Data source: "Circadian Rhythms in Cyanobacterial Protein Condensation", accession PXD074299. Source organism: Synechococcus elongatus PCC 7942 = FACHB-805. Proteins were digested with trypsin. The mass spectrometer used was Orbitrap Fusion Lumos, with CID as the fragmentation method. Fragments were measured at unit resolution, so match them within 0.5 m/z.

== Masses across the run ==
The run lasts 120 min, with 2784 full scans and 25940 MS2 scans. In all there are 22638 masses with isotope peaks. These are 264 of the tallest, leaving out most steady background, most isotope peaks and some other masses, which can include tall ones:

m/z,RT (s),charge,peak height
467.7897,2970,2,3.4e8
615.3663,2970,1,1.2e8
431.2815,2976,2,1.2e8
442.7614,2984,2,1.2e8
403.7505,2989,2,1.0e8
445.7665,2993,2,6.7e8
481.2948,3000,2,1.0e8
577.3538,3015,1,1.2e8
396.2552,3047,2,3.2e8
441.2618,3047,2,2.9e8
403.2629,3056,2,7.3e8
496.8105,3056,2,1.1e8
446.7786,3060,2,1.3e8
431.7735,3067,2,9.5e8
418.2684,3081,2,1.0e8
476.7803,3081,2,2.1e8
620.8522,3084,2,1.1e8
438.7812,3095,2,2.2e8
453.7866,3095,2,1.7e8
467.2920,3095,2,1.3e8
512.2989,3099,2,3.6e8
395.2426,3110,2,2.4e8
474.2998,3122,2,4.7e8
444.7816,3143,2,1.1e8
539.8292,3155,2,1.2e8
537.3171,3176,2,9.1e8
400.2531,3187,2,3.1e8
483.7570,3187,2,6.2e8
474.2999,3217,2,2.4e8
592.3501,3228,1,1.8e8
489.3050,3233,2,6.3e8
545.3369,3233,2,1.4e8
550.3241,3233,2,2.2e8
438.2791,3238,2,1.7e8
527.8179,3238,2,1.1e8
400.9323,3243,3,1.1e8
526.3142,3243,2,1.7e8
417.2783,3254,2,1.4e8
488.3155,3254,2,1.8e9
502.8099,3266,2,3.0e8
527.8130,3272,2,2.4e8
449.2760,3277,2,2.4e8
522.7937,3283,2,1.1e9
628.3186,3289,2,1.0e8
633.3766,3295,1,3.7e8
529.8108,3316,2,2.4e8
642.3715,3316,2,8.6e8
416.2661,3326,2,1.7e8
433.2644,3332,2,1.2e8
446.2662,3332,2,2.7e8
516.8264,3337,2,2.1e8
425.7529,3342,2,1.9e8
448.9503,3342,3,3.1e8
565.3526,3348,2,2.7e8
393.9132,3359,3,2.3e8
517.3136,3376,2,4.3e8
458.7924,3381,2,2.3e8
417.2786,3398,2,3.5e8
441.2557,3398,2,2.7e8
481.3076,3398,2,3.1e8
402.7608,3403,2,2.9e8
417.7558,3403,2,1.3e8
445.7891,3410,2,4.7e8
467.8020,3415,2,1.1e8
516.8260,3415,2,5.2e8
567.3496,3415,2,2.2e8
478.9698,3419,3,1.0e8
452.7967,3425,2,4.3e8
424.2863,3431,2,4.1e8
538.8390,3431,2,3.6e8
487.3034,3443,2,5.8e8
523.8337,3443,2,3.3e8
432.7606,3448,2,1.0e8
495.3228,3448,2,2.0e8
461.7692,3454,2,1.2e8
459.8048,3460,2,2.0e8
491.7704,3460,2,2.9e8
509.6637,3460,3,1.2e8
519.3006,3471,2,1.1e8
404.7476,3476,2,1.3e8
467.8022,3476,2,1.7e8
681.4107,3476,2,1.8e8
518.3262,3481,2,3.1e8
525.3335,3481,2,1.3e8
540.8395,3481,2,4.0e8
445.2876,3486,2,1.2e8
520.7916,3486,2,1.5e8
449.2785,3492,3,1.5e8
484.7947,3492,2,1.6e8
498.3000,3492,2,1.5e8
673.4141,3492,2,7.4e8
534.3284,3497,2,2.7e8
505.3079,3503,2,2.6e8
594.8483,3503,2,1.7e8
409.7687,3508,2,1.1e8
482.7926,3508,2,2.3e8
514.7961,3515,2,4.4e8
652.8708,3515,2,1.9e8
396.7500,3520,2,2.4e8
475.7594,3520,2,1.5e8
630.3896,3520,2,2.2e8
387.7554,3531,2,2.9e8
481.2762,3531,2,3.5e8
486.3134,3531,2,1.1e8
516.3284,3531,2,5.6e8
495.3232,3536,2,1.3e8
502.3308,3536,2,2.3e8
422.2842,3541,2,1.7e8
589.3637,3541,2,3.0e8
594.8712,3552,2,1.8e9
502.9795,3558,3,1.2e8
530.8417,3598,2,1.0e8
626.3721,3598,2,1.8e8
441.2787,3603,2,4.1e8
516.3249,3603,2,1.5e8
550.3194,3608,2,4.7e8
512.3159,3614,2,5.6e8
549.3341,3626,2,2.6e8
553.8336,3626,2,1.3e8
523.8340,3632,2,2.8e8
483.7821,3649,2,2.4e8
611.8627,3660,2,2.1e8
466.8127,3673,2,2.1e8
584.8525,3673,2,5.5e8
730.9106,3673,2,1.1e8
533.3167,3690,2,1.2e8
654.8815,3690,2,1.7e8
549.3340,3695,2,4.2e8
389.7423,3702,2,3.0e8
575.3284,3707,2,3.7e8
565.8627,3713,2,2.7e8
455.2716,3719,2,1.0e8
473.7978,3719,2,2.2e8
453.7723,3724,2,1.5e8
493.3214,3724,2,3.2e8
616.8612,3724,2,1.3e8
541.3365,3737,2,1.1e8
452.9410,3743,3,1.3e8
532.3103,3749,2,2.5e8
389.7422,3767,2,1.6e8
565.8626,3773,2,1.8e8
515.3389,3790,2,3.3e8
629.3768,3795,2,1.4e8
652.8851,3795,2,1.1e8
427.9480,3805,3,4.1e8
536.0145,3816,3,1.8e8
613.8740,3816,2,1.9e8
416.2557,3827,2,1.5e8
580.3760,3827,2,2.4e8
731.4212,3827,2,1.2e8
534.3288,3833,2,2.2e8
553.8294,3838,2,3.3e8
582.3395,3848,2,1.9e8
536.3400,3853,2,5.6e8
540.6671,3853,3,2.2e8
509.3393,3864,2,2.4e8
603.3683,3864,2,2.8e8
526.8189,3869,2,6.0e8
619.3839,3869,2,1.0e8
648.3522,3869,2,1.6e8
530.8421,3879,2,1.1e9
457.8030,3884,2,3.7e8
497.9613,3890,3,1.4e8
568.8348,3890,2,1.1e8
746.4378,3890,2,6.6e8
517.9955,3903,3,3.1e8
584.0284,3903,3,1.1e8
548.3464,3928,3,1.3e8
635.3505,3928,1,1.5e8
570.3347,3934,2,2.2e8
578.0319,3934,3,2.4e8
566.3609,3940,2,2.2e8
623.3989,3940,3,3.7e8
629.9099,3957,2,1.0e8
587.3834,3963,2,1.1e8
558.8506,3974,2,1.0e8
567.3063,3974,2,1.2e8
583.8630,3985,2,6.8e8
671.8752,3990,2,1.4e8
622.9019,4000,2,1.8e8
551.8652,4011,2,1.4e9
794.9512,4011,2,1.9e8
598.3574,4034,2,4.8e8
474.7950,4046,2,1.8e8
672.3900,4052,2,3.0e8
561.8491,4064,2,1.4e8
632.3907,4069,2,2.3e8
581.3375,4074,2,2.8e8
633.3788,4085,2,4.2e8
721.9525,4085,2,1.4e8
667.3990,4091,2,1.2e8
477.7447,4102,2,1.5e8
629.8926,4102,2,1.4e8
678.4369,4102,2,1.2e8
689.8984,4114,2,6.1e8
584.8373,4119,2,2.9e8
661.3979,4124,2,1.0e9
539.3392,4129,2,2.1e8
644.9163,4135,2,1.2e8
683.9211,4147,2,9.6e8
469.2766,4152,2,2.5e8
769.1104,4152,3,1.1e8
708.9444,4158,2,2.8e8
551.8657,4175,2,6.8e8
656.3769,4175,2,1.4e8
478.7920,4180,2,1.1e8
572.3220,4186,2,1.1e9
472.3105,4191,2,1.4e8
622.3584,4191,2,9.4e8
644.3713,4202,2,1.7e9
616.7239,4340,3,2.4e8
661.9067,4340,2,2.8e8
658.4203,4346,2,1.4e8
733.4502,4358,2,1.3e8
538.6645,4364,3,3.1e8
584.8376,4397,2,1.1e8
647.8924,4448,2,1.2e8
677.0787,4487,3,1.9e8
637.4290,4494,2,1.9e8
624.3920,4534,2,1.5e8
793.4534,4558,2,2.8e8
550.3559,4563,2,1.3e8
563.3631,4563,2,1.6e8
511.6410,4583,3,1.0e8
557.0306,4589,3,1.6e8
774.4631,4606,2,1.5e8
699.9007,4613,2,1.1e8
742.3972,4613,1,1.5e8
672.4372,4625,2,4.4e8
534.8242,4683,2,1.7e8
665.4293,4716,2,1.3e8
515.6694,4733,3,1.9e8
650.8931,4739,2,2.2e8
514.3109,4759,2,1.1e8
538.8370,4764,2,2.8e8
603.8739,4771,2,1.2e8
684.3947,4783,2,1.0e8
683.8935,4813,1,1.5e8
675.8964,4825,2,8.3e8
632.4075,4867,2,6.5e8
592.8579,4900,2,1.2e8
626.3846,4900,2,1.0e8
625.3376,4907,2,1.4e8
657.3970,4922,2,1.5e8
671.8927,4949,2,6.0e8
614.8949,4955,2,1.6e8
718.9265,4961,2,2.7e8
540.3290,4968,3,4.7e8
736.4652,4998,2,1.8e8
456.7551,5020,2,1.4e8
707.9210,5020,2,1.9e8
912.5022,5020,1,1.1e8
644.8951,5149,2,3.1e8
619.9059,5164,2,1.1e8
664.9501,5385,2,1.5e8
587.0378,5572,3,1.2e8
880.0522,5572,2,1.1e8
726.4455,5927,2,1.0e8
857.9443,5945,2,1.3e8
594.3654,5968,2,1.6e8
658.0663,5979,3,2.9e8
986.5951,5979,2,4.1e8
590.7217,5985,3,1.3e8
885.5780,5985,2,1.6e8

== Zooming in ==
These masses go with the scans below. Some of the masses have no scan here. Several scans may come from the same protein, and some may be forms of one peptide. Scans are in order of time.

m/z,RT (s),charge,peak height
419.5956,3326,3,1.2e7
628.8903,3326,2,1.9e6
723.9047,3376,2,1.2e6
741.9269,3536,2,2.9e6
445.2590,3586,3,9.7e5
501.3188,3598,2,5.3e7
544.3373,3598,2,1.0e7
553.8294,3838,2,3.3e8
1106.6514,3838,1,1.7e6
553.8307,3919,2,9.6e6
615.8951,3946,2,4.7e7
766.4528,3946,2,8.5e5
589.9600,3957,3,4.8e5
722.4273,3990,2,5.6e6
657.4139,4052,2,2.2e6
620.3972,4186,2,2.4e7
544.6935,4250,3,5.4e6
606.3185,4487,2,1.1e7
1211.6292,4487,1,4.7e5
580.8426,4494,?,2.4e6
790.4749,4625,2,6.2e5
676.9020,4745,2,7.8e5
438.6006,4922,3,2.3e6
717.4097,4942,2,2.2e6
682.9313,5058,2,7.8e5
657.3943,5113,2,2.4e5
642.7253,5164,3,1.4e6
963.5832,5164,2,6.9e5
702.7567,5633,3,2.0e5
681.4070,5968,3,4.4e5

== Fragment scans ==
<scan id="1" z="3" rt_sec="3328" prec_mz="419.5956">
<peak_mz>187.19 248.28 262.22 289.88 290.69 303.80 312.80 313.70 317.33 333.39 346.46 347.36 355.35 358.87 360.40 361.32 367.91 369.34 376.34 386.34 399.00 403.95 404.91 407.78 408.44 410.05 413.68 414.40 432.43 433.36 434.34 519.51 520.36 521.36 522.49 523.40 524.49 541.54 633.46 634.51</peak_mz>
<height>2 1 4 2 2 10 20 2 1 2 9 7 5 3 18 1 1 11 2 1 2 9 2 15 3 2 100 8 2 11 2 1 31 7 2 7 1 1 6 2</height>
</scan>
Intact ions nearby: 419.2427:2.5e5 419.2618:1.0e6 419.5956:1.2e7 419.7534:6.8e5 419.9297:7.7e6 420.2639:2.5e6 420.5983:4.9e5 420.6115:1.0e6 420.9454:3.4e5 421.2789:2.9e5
Ion assignments:
ion	m/z
y2 +GK[+229.1629]	433.36
y3 +S	520.36
y4 +L	633.46
b3 +[+229.1629]-GVH	523.40
b3++	262.22
b4++ +T	312.80
b5++ +L	369.34
y5-H2O++	358.87
b4-H2O++	303.80
b5-H2O++	360.40
b6-H2O++	403.95
precursor-H2O+++	413.68
y2 isotope	434.34
y3 isotope	521.36
b3 isotope	524.49
y4 isotope	634.51
What it could be:
1. [+229.1629]-GVHTLSGK[+229.1629] (secure, 99%)

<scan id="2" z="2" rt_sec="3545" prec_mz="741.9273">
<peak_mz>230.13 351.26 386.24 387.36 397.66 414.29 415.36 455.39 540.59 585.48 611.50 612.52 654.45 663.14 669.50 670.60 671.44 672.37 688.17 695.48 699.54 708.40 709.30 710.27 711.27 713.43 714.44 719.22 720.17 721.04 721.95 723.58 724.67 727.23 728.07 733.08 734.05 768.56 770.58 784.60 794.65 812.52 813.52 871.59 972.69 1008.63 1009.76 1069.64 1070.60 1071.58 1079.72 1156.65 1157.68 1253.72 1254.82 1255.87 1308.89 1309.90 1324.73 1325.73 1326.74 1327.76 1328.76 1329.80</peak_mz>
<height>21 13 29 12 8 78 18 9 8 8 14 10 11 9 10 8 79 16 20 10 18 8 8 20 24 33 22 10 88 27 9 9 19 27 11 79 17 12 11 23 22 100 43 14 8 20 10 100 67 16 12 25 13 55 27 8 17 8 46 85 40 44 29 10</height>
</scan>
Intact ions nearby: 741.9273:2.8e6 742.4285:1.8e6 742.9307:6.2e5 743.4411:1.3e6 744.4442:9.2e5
Ion assignments:
ion	m/z
y7	671.44
y8 +V	770.58
y9 +T	871.59
y10 +T	972.69
y11 +P	1069.64
y12 +S	1156.65
b2 +[+229.1629]-PS	414.29
b5 +PTT	713.43
b6 +V	812.52
b8 +PV	1008.63
b9 +A	1079.72
b12 +TAG	1308.89
b5-H2O	695.48
a2 or y4-H2O	386.24
precursor-H2O++	733.08
b2 isotope	415.36
y7 isotope	672.37
b6 isotope	813.52
b8 isotope	1009.76
y11 isotope	1070.60
y12 isotope	1157.68
b12 isotope	1309.90
What it could be:
1. [+229.1629]-PSPTTVPVATAGR (secure, 99%)

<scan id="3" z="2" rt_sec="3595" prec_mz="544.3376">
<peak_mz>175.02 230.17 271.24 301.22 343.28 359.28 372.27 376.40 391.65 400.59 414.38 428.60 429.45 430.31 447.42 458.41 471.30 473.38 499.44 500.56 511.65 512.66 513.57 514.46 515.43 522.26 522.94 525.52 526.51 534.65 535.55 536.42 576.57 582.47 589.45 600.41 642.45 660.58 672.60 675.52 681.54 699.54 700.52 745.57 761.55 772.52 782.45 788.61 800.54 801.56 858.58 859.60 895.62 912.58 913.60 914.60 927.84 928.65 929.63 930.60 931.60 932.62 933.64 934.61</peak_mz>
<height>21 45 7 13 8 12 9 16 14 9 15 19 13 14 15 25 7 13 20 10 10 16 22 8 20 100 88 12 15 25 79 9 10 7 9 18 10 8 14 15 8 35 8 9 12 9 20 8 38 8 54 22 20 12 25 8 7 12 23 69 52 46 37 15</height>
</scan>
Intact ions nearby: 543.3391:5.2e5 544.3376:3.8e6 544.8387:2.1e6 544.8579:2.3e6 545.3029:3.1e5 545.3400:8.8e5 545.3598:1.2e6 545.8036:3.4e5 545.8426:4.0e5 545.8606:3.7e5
Ion assignments:
ion	m/z
y1 +R	175.02
y5	589.45
y6 +A	660.58
y7 +T	761.55
b3 +[+229.1629]-PTA	499.44
b4 +T	600.41
b5 +V	699.54
b6 +T	800.54
b7 +L	913.60
y2-NH3	271.24
y6-H2O	642.45
b4-H2O	582.47
b5-H2O	681.54
b6-H2O	782.45
b7-H2O	895.62
y3-NH3 or y7-H2O++	372.27
precursor-H2O++	535.55
b5 isotope	700.52
b6 isotope	801.56
b7 isotope	914.60
What it could be:
1. [+229.1629]-PTATVTLR (probable, 90%)

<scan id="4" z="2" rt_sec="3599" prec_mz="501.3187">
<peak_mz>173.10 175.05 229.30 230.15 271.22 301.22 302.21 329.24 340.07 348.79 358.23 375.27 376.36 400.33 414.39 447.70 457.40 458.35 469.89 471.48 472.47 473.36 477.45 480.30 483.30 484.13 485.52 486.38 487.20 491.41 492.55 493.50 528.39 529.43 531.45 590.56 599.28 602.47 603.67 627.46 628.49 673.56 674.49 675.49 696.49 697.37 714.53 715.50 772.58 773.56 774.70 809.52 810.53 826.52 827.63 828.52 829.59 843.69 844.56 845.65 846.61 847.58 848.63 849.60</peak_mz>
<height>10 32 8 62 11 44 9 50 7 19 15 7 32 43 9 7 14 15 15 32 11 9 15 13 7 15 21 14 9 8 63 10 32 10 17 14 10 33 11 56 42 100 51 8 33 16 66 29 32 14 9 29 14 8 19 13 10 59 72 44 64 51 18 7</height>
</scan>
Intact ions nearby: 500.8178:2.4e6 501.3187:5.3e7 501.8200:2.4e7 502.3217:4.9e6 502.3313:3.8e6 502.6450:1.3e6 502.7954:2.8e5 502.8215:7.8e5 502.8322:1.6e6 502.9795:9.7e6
Ion assignments:
ion	m/z
y1 +R	175.05
y3 +SI	375.27
y5 +GV	531.45
y6 +A	602.47
y7 +A	673.56
b1 +[+229.1629]-V	329.24
b2 +A	400.33
b3 +A	471.48
b4 +G	528.39
b5 +V	627.46
b6 +S	714.53
b7 +I	827.63
y2-NH3	271.22
y3-NH3	358.23
b6-H2O	696.49
b7-H2O	809.52
a1	301.22
precursor-H2O++	492.55
b3 isotope	472.47
b4 isotope	529.43
y7 isotope	674.49
b6-H2O isotope	697.37
b6 isotope	715.50
b7-H2O isotope	810.53
b7 isotope	828.52
What it could be:
1. [+229.1629]-VAAGVSIR (secure, 99%)

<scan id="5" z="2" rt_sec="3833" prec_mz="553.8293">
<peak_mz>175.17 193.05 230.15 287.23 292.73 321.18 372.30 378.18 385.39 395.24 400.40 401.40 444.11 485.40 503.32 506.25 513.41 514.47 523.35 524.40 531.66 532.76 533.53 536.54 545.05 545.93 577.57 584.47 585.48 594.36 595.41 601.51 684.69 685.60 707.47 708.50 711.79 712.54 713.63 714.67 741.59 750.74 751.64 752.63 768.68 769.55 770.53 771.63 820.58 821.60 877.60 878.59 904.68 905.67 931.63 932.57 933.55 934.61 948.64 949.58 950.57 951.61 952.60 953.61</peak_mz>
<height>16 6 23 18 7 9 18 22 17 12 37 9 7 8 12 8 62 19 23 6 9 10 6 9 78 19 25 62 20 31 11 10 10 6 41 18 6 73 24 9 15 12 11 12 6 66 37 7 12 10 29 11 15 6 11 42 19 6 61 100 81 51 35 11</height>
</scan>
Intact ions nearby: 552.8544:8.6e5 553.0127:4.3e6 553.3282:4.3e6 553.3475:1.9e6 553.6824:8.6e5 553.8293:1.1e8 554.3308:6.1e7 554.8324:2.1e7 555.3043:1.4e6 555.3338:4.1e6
Ion assignments:
ion	m/z
y1 +R	175.17
y3 +GY	395.24
y4 +Q	523.35
y5 +A	594.36
y6 +L	707.47
y7 +L	820.58
b1 +[+229.1629]-G	287.23
b2 +L	400.40
b3 +L	513.41
b4 +A	584.47
b5 +Q	712.54
b6 +G	769.55
b7 +Y	932.57
y2-NH3	321.18
a2	372.30
a3	485.40
a6	741.59
precursor-H2O++	545.05
b2 isotope	401.40
b3 isotope	514.47
y4 isotope	524.40
b4 isotope	585.48
y5 isotope	595.41
y6 isotope	708.50
b5 isotope	713.63
b6 isotope	770.53
b7 isotope	933.55
What it could be:
1. [+229.1629]-GLLAQGYR (secure, 99%)

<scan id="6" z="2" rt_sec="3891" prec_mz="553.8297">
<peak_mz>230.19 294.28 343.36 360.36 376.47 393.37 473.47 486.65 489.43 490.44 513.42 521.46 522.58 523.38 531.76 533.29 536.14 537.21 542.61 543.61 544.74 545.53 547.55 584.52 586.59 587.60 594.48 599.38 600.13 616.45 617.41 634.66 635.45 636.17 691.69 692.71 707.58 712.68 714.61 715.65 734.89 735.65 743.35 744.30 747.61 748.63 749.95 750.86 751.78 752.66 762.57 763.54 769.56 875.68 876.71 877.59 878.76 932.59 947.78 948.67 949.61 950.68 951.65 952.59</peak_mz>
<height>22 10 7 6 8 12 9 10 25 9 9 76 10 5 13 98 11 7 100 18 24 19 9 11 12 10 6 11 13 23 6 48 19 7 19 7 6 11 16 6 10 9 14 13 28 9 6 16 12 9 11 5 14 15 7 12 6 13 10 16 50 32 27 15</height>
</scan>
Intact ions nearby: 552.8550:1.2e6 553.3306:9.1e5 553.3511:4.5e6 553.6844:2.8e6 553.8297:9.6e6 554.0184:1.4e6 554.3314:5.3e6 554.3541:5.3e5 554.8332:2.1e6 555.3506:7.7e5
Ion assignments:
ion	m/z
y3 +QGR	360.36
y4 +L	473.47
y5 +L	586.59
y6 +Q	714.61
b1 +[+229.1629]-Y	393.37
b2 +Q	521.46
b3 +L	634.66
b4 +L	747.61
b5 +Q	875.68
b6 +G	932.59
y3-NH3	343.36
b3-H2O	616.45
b2 isotope	522.58
y6 isotope	715.65
b4 isotope	748.63
b5 isotope	876.71
What it could be:
1. [+229.1629]-YQLLQGR (secure, 99%)

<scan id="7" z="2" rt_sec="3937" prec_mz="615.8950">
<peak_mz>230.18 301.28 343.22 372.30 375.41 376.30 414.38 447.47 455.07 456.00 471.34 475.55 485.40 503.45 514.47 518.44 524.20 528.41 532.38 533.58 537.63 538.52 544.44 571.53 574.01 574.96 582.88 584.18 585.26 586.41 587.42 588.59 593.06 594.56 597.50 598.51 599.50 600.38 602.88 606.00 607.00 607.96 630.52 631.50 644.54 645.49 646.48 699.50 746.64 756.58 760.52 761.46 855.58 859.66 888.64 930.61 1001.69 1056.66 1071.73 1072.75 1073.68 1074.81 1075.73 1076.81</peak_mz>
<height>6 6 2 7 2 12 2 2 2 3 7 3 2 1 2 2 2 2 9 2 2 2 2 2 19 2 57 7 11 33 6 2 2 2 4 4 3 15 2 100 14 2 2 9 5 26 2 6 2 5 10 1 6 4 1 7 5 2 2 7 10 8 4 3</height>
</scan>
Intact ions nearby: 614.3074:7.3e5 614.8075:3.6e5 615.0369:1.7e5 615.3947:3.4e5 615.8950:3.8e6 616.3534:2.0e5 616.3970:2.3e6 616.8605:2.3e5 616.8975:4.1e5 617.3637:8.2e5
Ion assignments:
ion	m/z
y1 +K[+229.1629]	376.30
y3 +GV	532.38
y4 +L	645.49
y5 +D	760.52
y6 +V	859.66
y7 +A	930.61
b1 +[+229.1629]-A	301.28
b2 +A	372.30
b3 +V	471.34
b4 +D	586.41
b5 +L	699.50
b6 +G	756.58
b7 +V	855.58
b4 isotope	587.42
y4 isotope	646.48
y5 isotope	761.46
What it could be:
1. [+229.1629]-AAVDLGVK[+229.1629] (secure, 99%)

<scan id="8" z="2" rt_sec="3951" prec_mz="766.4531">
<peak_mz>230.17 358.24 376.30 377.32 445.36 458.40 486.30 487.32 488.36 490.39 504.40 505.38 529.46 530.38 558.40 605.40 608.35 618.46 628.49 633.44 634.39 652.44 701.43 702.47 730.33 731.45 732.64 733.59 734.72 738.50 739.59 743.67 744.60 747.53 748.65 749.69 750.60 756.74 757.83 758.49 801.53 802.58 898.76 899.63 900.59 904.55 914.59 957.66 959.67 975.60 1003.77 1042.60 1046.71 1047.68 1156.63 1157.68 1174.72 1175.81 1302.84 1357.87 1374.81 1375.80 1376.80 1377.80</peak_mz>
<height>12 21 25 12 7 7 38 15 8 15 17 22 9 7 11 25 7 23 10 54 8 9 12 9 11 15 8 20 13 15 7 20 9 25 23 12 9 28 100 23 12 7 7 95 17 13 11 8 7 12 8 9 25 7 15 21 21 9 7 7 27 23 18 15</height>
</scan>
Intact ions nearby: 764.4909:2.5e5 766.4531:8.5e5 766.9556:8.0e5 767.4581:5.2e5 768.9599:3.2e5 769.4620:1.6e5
Ion assignments:
ion	m/z
y1 +K[+229.1629]	376.30
y2 +N	490.39
y3 +Q	618.46
y4 +L	731.45
y6 +PA	899.63
y7 +F	1046.71
y8 +Q	1174.72
b1 +[+229.1629]-Q	358.24
b2 +Q	486.30
b3 +F	633.44
b4 +P	730.33
b5 +A	801.53
b6 +L	914.59
b7 +Q	1042.60
b8 +N	1156.63
y8-NH3	1157.68
a2	458.40
a3	605.40
precursor-H2O++	757.83
b2 isotope	487.32
b3 isotope	634.39
y4 isotope	732.64
y6 isotope	900.59
y7 isotope	1047.68
y8 isotope	1175.81
What it could be:
1. [+229.1629]-QQFPALQNK[+229.1629] (secure, 99%)

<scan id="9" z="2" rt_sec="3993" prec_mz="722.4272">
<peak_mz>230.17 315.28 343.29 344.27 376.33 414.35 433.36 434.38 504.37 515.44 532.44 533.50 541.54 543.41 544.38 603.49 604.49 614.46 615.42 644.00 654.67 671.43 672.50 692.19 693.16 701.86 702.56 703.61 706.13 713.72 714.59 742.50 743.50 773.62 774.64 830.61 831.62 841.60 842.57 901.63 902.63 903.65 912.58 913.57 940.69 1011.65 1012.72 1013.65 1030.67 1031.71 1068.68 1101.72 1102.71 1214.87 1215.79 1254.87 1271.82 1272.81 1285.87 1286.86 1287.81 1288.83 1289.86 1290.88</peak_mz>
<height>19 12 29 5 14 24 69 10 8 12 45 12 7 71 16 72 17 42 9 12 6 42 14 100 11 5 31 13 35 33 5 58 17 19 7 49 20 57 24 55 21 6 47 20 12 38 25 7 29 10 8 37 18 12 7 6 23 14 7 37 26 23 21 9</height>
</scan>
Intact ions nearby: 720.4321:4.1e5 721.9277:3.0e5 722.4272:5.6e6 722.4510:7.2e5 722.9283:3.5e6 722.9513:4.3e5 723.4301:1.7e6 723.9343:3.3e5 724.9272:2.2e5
Ion assignments: nothing assigned
What it could be: unknown

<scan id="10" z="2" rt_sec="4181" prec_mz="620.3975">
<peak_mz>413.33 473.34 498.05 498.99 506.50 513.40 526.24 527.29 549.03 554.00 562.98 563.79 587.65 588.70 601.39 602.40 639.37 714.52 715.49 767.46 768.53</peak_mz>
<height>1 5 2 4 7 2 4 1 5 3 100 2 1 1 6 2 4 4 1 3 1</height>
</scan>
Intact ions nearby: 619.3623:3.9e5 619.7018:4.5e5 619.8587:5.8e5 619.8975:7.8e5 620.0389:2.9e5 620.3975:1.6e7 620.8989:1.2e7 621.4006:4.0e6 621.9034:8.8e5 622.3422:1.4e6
Ion assignments:
ion	m/z
y2 +K[+229.1629]P	473.34
y3 +Q	601.39
y4 +I	714.52
b5	526.24
b6 +I	639.37
b7 +Q	767.46
b8++ +K[+229.1629]	562.98
b5 isotope	527.29
y3 isotope	602.40
y4 isotope	715.49
b7 isotope	768.53
What it could be:
1. VAELLIQK[+229.1629]P (secure, 99%)

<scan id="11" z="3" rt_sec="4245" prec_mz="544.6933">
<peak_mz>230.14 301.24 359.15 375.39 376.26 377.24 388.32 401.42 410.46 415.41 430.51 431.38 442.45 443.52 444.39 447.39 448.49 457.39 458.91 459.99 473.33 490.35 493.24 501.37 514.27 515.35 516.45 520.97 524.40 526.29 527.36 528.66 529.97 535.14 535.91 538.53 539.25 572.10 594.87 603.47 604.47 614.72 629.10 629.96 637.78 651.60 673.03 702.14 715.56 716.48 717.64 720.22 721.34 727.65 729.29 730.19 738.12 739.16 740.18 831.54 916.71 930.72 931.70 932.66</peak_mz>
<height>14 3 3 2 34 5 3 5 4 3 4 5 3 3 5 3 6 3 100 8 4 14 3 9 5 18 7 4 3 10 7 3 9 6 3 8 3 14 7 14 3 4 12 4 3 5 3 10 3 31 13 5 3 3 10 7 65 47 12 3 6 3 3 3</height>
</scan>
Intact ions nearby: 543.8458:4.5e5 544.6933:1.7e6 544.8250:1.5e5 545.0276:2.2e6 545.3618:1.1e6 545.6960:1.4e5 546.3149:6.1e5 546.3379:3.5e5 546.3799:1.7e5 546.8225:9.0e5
Ion assignments:
ion	m/z
y1 +K[+229.1629]	376.26
y2 +N	490.35
y3 +I	603.47
y4 +I	716.48
y5 +D	831.54
y6++ +K[+229.1629]	594.87
y7++ +L	651.60
b2 +[+229.1629]-TL	444.39
b4 +K[+229.1629]D	916.71
b4++	458.91
b5++ +I	515.35
b6++ +I	572.10
b7++ +N	629.10
y1 isotope	377.24
y3 isotope	604.47
y4 isotope	717.64
What it could be:
1. [+229.1629]-TLK[+229.1629]DIINK[+229.1629] (secure, 99%)

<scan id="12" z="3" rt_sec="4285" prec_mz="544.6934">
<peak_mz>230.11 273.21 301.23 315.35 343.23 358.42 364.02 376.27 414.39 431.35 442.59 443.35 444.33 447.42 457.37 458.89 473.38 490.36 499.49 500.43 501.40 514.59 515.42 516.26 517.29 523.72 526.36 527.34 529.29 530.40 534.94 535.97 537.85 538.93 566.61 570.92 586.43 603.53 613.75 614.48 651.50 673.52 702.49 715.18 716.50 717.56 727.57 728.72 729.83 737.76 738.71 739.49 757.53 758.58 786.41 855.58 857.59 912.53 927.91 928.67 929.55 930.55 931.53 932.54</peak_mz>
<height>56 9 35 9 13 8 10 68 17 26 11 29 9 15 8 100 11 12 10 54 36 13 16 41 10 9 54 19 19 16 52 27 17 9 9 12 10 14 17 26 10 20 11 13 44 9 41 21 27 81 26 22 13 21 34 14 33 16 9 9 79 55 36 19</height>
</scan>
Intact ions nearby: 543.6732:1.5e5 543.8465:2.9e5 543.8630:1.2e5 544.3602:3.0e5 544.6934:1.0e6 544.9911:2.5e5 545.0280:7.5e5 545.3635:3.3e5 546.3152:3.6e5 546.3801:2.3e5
The same precursor as scan 11. The peaks in common include scan 11's b4++, b5++, y1, y2, y3, y4 and y7++.
Ion assignments:
ion	m/z
y1 +K[+229.1629]	376.27
y2 +N	490.36
y3 +I	603.53
y4 +I	716.50
y7++ +LK[+229.1629]D	651.50
b4++	458.89
b5++ +I	515.42
y4 isotope	717.56
What it could be:
1. [+229.1629]-TLK[+229.1629]DIINK[+229.1629] (probable, 90%)

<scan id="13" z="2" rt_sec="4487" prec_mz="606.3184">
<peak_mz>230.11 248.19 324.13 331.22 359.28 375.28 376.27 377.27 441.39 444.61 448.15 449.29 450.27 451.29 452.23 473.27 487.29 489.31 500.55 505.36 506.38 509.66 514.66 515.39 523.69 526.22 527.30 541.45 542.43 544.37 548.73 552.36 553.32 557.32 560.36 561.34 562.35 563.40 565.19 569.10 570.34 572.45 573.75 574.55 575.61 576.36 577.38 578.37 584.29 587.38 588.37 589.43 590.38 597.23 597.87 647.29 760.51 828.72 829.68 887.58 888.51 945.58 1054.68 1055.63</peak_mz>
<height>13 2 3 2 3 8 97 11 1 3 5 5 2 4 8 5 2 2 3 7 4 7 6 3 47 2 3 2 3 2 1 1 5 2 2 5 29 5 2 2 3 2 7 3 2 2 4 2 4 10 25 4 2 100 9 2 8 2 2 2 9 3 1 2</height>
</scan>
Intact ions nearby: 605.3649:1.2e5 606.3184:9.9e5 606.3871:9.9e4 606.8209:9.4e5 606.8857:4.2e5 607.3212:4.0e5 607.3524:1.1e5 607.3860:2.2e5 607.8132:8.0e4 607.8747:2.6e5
Ion assignments:
ion	m/z
y3 +GTF	324.13
y4 +Q	452.23
b2 +[+229.1629]-C[+57.0215]V	489.31
b3 +S	576.36
b4 +A	647.29
b5 +L	760.51
b6 +Q	888.51
b7 +G	945.58
precursor-H2O++	597.23
What it could be:
1. [+229.1629]-C[+57.0215]VSALQGTF (secure, 99%)

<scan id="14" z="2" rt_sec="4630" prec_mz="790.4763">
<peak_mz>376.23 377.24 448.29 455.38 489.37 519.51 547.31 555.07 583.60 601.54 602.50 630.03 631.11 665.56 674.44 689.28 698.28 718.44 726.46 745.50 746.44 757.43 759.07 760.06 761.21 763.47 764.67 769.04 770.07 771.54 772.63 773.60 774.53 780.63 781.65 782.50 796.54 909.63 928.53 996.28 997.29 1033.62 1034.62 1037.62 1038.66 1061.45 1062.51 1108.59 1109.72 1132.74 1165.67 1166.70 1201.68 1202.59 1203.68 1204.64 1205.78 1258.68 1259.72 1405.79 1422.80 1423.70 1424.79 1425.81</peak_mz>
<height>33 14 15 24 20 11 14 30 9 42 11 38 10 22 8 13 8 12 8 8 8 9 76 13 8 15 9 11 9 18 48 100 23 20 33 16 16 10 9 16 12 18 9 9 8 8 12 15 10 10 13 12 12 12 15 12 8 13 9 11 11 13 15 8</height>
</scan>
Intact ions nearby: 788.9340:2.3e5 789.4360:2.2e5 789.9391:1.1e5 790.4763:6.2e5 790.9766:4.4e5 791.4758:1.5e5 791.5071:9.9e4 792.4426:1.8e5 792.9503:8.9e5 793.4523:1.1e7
Ion assignments:
ion	m/z
y1 +K[+229.1629]	376.23
y2 +L	489.37
y7	1033.62
y8 +V	1132.74
y9 +A	1203.68
b1 +[+229.1629]-F	377.24
b2 +A	448.29
b3 +V	547.31
b5 +SE	763.47
y6-H2O	928.53
b5-H2O	745.50
precursor-H2O++	781.65
y7 isotope	1034.62
What it could be:
1. [+229.1629]-FAVSEQSLLK[+229.1629] (secure, 99%)

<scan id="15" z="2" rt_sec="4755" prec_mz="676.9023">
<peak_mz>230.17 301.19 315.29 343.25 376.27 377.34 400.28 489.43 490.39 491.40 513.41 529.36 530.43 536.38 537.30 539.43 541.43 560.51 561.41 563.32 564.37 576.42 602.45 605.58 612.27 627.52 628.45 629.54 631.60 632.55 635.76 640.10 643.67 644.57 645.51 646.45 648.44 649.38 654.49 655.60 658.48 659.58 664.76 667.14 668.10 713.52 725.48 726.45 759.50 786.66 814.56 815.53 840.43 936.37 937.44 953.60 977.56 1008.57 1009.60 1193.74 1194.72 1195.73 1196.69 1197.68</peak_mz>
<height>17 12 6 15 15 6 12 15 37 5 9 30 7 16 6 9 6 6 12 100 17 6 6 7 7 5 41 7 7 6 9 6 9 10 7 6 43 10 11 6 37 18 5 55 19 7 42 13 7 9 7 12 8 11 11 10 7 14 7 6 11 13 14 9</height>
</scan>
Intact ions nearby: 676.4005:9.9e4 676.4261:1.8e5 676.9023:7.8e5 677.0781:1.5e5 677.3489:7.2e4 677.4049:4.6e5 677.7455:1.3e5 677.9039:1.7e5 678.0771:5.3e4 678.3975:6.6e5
Ion assignments:
ion	m/z
y1 +K[+229.1629]	376.27
y2 +Y	539.43
y3 +W	725.48
y4 +D	840.43
y5 +L	953.60
b1 +[+229.1629]-A	301.19
b2 +V	400.28
b3 +L	513.41
b4 +D	628.45
b5 +W	814.56
b6 +Y	977.56
b4 isotope	629.54
y3 isotope	726.45
What it could be:
1. [+229.1629]-AVLDWYK[+229.1629] (secure, 99%)

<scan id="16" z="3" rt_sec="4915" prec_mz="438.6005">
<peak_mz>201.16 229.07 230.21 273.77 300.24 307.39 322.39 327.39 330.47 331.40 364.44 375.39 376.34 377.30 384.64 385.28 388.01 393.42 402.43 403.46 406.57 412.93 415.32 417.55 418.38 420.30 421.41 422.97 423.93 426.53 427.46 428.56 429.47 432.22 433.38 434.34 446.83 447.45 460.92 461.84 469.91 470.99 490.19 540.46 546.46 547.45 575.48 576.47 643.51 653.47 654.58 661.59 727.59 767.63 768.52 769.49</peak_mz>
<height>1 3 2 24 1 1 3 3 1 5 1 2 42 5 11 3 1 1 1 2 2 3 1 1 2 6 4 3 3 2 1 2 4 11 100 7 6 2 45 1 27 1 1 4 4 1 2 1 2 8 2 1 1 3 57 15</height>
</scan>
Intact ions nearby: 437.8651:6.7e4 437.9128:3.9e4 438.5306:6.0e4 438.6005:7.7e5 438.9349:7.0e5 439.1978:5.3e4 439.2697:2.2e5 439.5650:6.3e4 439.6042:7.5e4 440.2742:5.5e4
Ion assignments:
ion	m/z
y1 +K[+229.1629]	376.34
y2 +G	433.38
y3 +I	546.46
y3++	273.77
y4++ +D	331.40
b2 +[+229.1629]-FY	540.46
b3 +L	653.47
b4 +D	768.52
b4++	384.64
b5-H2O++	432.22
y2 isotope	434.34
y3 isotope	547.45
b3 isotope	654.58
b4 isotope	769.49
What it could be:
1. [+229.1629]-FYLDIGK[+229.1629] (uncertain, 55%)
2. [+229.1629]-FYLDLGK[+229.1629] (uncertain, 40%)
The I/L forms fit the peaks equally well.

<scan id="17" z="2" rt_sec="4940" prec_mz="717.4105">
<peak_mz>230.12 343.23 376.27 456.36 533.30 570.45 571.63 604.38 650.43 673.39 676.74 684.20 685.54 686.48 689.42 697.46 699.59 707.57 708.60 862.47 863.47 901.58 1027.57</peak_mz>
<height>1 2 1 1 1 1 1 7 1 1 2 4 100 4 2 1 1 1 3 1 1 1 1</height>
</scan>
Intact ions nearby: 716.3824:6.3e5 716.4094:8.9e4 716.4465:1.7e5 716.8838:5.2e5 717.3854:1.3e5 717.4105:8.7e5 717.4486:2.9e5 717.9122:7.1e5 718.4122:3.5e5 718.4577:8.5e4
Ion assignments:
ion	m/z
precursor-H2O++	708.60
What it could be:
1. [+229.1629]-LAGLLGM[+15.9949]PFNR (probable, 90%)

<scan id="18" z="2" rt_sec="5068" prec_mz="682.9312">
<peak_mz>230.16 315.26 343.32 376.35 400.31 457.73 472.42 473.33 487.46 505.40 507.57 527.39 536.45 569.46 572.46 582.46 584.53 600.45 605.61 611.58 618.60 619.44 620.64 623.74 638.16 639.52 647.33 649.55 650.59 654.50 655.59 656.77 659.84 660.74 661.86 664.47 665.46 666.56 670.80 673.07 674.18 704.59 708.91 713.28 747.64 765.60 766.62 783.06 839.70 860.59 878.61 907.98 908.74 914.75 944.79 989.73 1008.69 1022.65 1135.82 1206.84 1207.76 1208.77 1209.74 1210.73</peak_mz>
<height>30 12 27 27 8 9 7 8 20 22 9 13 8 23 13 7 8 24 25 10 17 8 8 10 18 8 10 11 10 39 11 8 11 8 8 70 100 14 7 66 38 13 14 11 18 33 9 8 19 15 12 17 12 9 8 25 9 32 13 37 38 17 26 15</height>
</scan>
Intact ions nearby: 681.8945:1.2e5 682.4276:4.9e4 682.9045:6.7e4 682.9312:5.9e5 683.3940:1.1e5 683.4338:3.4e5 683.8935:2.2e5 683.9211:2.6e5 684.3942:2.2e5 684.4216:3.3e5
Ion assignments:
ion	m/z
y1 +K[+229.1629]	376.35
y2 +E	505.40
y3 +L	618.60
y4 +F	765.60
y5 +I	878.61
y7 +GS	1022.65
b1 +[+229.1629]-L	343.32
b2 +G	400.31
b3 +S	487.46
b4 +I	600.45
b5 +F	747.64
b6 +L	860.59
b7 +E	989.73
b4-H2O	582.46
a1	315.26
a4	572.46
y3 isotope	619.44
y4 isotope	766.62
What it could be:
1. [+229.1629]-LGSIFLEK[+229.1629] (secure, 99%)

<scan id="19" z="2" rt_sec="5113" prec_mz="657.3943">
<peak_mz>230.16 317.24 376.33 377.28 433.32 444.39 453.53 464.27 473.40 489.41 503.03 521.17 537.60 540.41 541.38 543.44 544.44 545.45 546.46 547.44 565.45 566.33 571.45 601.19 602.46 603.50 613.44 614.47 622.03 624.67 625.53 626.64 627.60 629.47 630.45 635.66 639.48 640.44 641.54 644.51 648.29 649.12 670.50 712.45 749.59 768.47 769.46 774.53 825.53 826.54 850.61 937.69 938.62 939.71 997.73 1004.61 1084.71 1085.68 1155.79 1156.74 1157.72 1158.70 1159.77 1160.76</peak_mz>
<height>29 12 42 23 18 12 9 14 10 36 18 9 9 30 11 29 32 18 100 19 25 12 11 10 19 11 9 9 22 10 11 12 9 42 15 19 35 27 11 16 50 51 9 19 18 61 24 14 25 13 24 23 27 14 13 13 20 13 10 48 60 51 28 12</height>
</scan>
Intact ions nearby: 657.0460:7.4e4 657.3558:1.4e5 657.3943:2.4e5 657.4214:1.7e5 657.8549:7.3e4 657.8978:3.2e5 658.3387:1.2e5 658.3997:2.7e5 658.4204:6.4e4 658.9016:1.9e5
Ion assignments:
ion	m/z
y1 +K[+229.1629]	376.33
y2 +G	433.32
y3 +I	546.46
y5 +LD	774.53
y6 +Y	937.69
b1 +[+229.1629]-F	377.28
b2 +Y	540.41
b4 +LD	768.47
b6 +IG	938.62
a3	625.53
precursor-H2O++	648.29
b2 isotope	541.38
y3 isotope	547.44
b4 isotope	769.46
b6 isotope	939.71
What it could be:
1. [+229.1629]-FYLDIGK[+229.1629] (uncertain, 55%)
2. [+229.1629]-FYLDLGK[+229.1629] (uncertain, 40%)
The I/L forms fit the peaks equally well.

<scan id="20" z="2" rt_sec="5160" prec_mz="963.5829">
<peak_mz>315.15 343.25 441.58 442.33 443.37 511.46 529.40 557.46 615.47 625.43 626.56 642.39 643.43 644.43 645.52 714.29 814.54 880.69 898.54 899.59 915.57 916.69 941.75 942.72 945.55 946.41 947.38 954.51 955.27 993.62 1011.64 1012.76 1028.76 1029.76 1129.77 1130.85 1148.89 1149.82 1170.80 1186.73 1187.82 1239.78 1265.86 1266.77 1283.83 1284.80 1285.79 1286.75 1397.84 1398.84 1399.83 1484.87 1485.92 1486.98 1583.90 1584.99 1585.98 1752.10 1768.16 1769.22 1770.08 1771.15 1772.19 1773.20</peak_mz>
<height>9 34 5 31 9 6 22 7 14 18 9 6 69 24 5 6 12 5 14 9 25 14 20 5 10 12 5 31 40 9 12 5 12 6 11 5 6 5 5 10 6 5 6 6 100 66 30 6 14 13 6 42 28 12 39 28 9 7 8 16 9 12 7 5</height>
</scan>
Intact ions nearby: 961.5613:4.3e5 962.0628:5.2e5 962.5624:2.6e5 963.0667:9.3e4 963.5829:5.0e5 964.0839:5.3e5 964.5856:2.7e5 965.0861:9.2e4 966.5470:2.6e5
Ion assignments:
ion	m/z
y5	557.46
y8 +GSI	814.54
y9 +T	915.57
y10 +I	1028.76
y11 +T	1129.77
y12 +G	1186.73
y13 +P	1283.83
y13++	642.39
y14 +N	1397.84
y15 +S	1484.87
y16 +V	1583.90
b1 +[+229.1629]-I	343.25
b2 +V	442.33
b3 +S	529.40
b4 +N	643.43
b7 +PGT	898.54
b8 +I	1011.64
b16	1752.10
y13-H2O	1265.86
y13-NH3	1266.77
b3-H2O	511.46
b4-H2O	625.43
b7-H2O	880.69
b8-H2O	993.62
b11-NH3	1239.78
a1	315.15
a4	615.47
precursor-H2O++	954.51
b2 isotope	443.37
b4-H2O isotope	626.56
b4 isotope	644.43
b7 isotope	899.59
y9 isotope	916.69
b8 isotope	1012.76
y10 isotope	1029.76
y11 isotope	1130.85
y12 isotope	1187.82
y13 isotope	1284.80
y14 isotope	1398.84
y15 isotope	1485.92
y16 isotope	1584.99
What it could be:
1. [+229.1629]-IVSNPGTITGSIGVILR (secure, 99%)

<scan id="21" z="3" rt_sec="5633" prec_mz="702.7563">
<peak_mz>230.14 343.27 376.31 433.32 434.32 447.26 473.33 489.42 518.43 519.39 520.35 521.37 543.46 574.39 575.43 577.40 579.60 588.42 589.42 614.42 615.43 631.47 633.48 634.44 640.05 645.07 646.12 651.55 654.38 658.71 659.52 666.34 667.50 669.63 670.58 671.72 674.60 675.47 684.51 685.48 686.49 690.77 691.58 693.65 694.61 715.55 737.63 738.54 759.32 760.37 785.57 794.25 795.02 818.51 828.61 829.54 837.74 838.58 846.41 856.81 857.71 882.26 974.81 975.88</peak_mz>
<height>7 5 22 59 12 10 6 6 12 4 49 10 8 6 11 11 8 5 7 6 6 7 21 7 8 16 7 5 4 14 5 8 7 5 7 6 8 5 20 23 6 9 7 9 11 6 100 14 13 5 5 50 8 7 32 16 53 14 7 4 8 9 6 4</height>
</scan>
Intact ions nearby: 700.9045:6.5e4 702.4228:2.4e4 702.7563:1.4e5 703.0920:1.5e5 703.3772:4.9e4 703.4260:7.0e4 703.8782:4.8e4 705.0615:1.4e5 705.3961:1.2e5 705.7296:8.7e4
Ion assignments:
ion	m/z
y1 +K[+229.1629]	376.31
y2 +G	433.32
y3 +S	520.35
y4 +L	633.48
y6 +NA	818.51
y10++	640.05
b3 +[+229.1629]-TLV	543.46
b4 +A	614.42
b5 +T	715.55
b6 +L	828.61
b9++ +PSY	588.42
b10++ +L	645.07
b12++ +NA	737.63
b13++ +L	794.25
b14++ +S	837.74
b9-H2O++	579.60
y2 isotope	434.32
y3 isotope	521.37
y4 isotope	634.44
b6 isotope	829.54
What it could be:
1. [+229.1629]-TLVATLPSYLNALSGK[+229.1629] (secure, 99%)

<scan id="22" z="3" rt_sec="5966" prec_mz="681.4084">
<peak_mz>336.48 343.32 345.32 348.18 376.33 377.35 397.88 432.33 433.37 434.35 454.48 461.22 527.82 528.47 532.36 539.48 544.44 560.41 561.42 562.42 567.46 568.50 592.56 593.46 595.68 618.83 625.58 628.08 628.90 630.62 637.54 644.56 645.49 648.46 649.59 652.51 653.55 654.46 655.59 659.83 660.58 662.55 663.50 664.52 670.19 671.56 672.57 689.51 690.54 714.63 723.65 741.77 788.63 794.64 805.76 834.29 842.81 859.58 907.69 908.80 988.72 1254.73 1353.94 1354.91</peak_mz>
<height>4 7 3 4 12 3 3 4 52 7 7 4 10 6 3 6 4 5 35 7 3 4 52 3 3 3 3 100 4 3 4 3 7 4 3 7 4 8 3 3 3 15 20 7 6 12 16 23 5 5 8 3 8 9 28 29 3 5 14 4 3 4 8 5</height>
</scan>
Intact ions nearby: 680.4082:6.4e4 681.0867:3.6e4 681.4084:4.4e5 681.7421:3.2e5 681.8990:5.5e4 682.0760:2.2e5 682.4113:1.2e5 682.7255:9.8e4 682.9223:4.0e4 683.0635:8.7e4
Ion assignments:
ion	m/z
y1 +K[+229.1629]	376.33
y2 +G	433.37
y3 +Q	561.42
y4 +Q	689.51
y4++	345.32
y5 +V	788.63
y6 +A	859.58
y7 +E	988.72
y8++ +M[+15.9949]	568.50
b1 +[+229.1629]-I	343.32
b3 +PV	539.48
b4 +L	652.51
b5 +A	723.65
b6 +A	794.64
b7 +L	907.69
b7++	454.48
b8++ +M[+15.9949]	527.82
b9++ +E	592.56
b10 +A	1254.73
b10++	628.08
b11 +V	1353.94
b13++ +QQ	805.76
b14++ +G	834.29
y3-NH3	544.44
y4-H2O	671.56
y1 isotope	377.35
y2 isotope	434.35
y3 isotope	562.42
y4 isotope	690.54
b7 isotope	908.80
b11 isotope	1354.91
What it could be:
1. [+229.1629]-IPVLAALM[+15.9949]EAVQQGK[+229.1629] (secure, 99%)

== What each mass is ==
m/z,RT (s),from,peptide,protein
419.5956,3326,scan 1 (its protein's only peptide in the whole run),[+229.1629]-GVHTLSGK[+229.1629],cysteine desulfurase (Q31MF1) (rests on one peptide)
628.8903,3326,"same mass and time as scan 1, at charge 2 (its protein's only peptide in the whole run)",[+229.1629]-GVHTLSGK[+229.1629],cysteine desulfurase (Q31MF1) (rests on one peptide)
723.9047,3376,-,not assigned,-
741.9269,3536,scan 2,[+229.1629]-PSPTTVPVATAGR,ccmM
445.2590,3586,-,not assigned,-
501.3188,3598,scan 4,[+229.1629]-VAAGVSIR,ccmM
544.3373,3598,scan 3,[+229.1629]-PTATVTLR,-
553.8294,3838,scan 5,[+229.1629]-GLLAQGYR,ccmM
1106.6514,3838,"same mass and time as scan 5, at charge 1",[+229.1629]-GLLAQGYR,ccmM
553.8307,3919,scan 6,[+229.1629]-YQLLQGR,ileS
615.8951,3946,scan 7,[+229.1629]-AAVDLGVK[+229.1629],secA
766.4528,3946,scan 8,[+229.1629]-QQFPALQNK[+229.1629],L-cysteine/cystine lyase (Q31NT4)
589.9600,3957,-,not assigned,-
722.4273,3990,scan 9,not assigned,-
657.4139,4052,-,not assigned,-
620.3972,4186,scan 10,VAELLIQK[+229.1629]P,ccmM
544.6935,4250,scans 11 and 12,[+229.1629]-TLK[+229.1629]DIINK[+229.1629],ileS
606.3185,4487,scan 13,[+229.1629]-C[+57.0215]VSALQGTF,ileS
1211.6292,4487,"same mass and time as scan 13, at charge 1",[+229.1629]-C[+57.0215]VSALQGTF,ileS
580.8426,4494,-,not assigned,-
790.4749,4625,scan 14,[+229.1629]-FAVSEQSLLK[+229.1629],pth
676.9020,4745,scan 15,[+229.1629]-AVLDWYK[+229.1629],pth
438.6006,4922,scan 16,[+229.1629]-FYLDIGK[+229.1629] (I or L uncertain),ileS
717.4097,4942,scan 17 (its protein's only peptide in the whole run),[+229.1629]-LAGLLGM[+15.9949]PFNR,prolycopene isomerase (Q31NU3) (rests on one peptide)
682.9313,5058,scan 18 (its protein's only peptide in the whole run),[+229.1629]-LGSIFLEK[+229.1629],TPR repeat (Q31NR5) (rests on one peptide)
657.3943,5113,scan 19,[+229.1629]-FYLDIGK[+229.1629] (I or L uncertain),ileS
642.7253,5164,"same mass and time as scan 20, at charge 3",[+229.1629]-IVSNPGTITGSIGVILR,Signal peptide peptidase A. Serine peptidase. MEROPS family S49 (Q31LX3)
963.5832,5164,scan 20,[+229.1629]-IVSNPGTITGSIGVILR,Signal peptide peptidase A. Serine peptidase. MEROPS family S49 (Q31LX3)
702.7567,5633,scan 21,[+229.1629]-TLVATLPSYLNALSGK[+229.1629],secA
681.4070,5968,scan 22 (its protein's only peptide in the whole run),[+229.1629]-IPVLAALM[+15.9949]EAVQQGK[+229.1629],Beta-lactamase (Q31MT6) (rests on one peptide)

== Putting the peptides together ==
- Scans 2, 4, 5 and 10: 4 peptides of Carboxysome assembly protein CcmM (ccmM, Q03513). These scans cover residues 2-14, 44-51, 465-472 and 531-539 of its 539 residues.
- Scans 6, 11, 12, 13, 16 and 19: 4 peptides of Isoleucine--tRNA ligase (ileS, Q5N1G1). These scans cover residues 75-89, 738-744 and 946-954 of its 954 residues.
- Scans 7 and 21: 2 peptides of Protein translocase subunit SecA (secA, Q55357). These scans cover residues 113-128 and 591-598 of its 948 residues.
- Scans 14 and 15: 2 peptides of Peptidyl-tRNA hydrolase (pth, Q31RR0). These scans cover residues 81-87 and 162-171 of its 208 residues.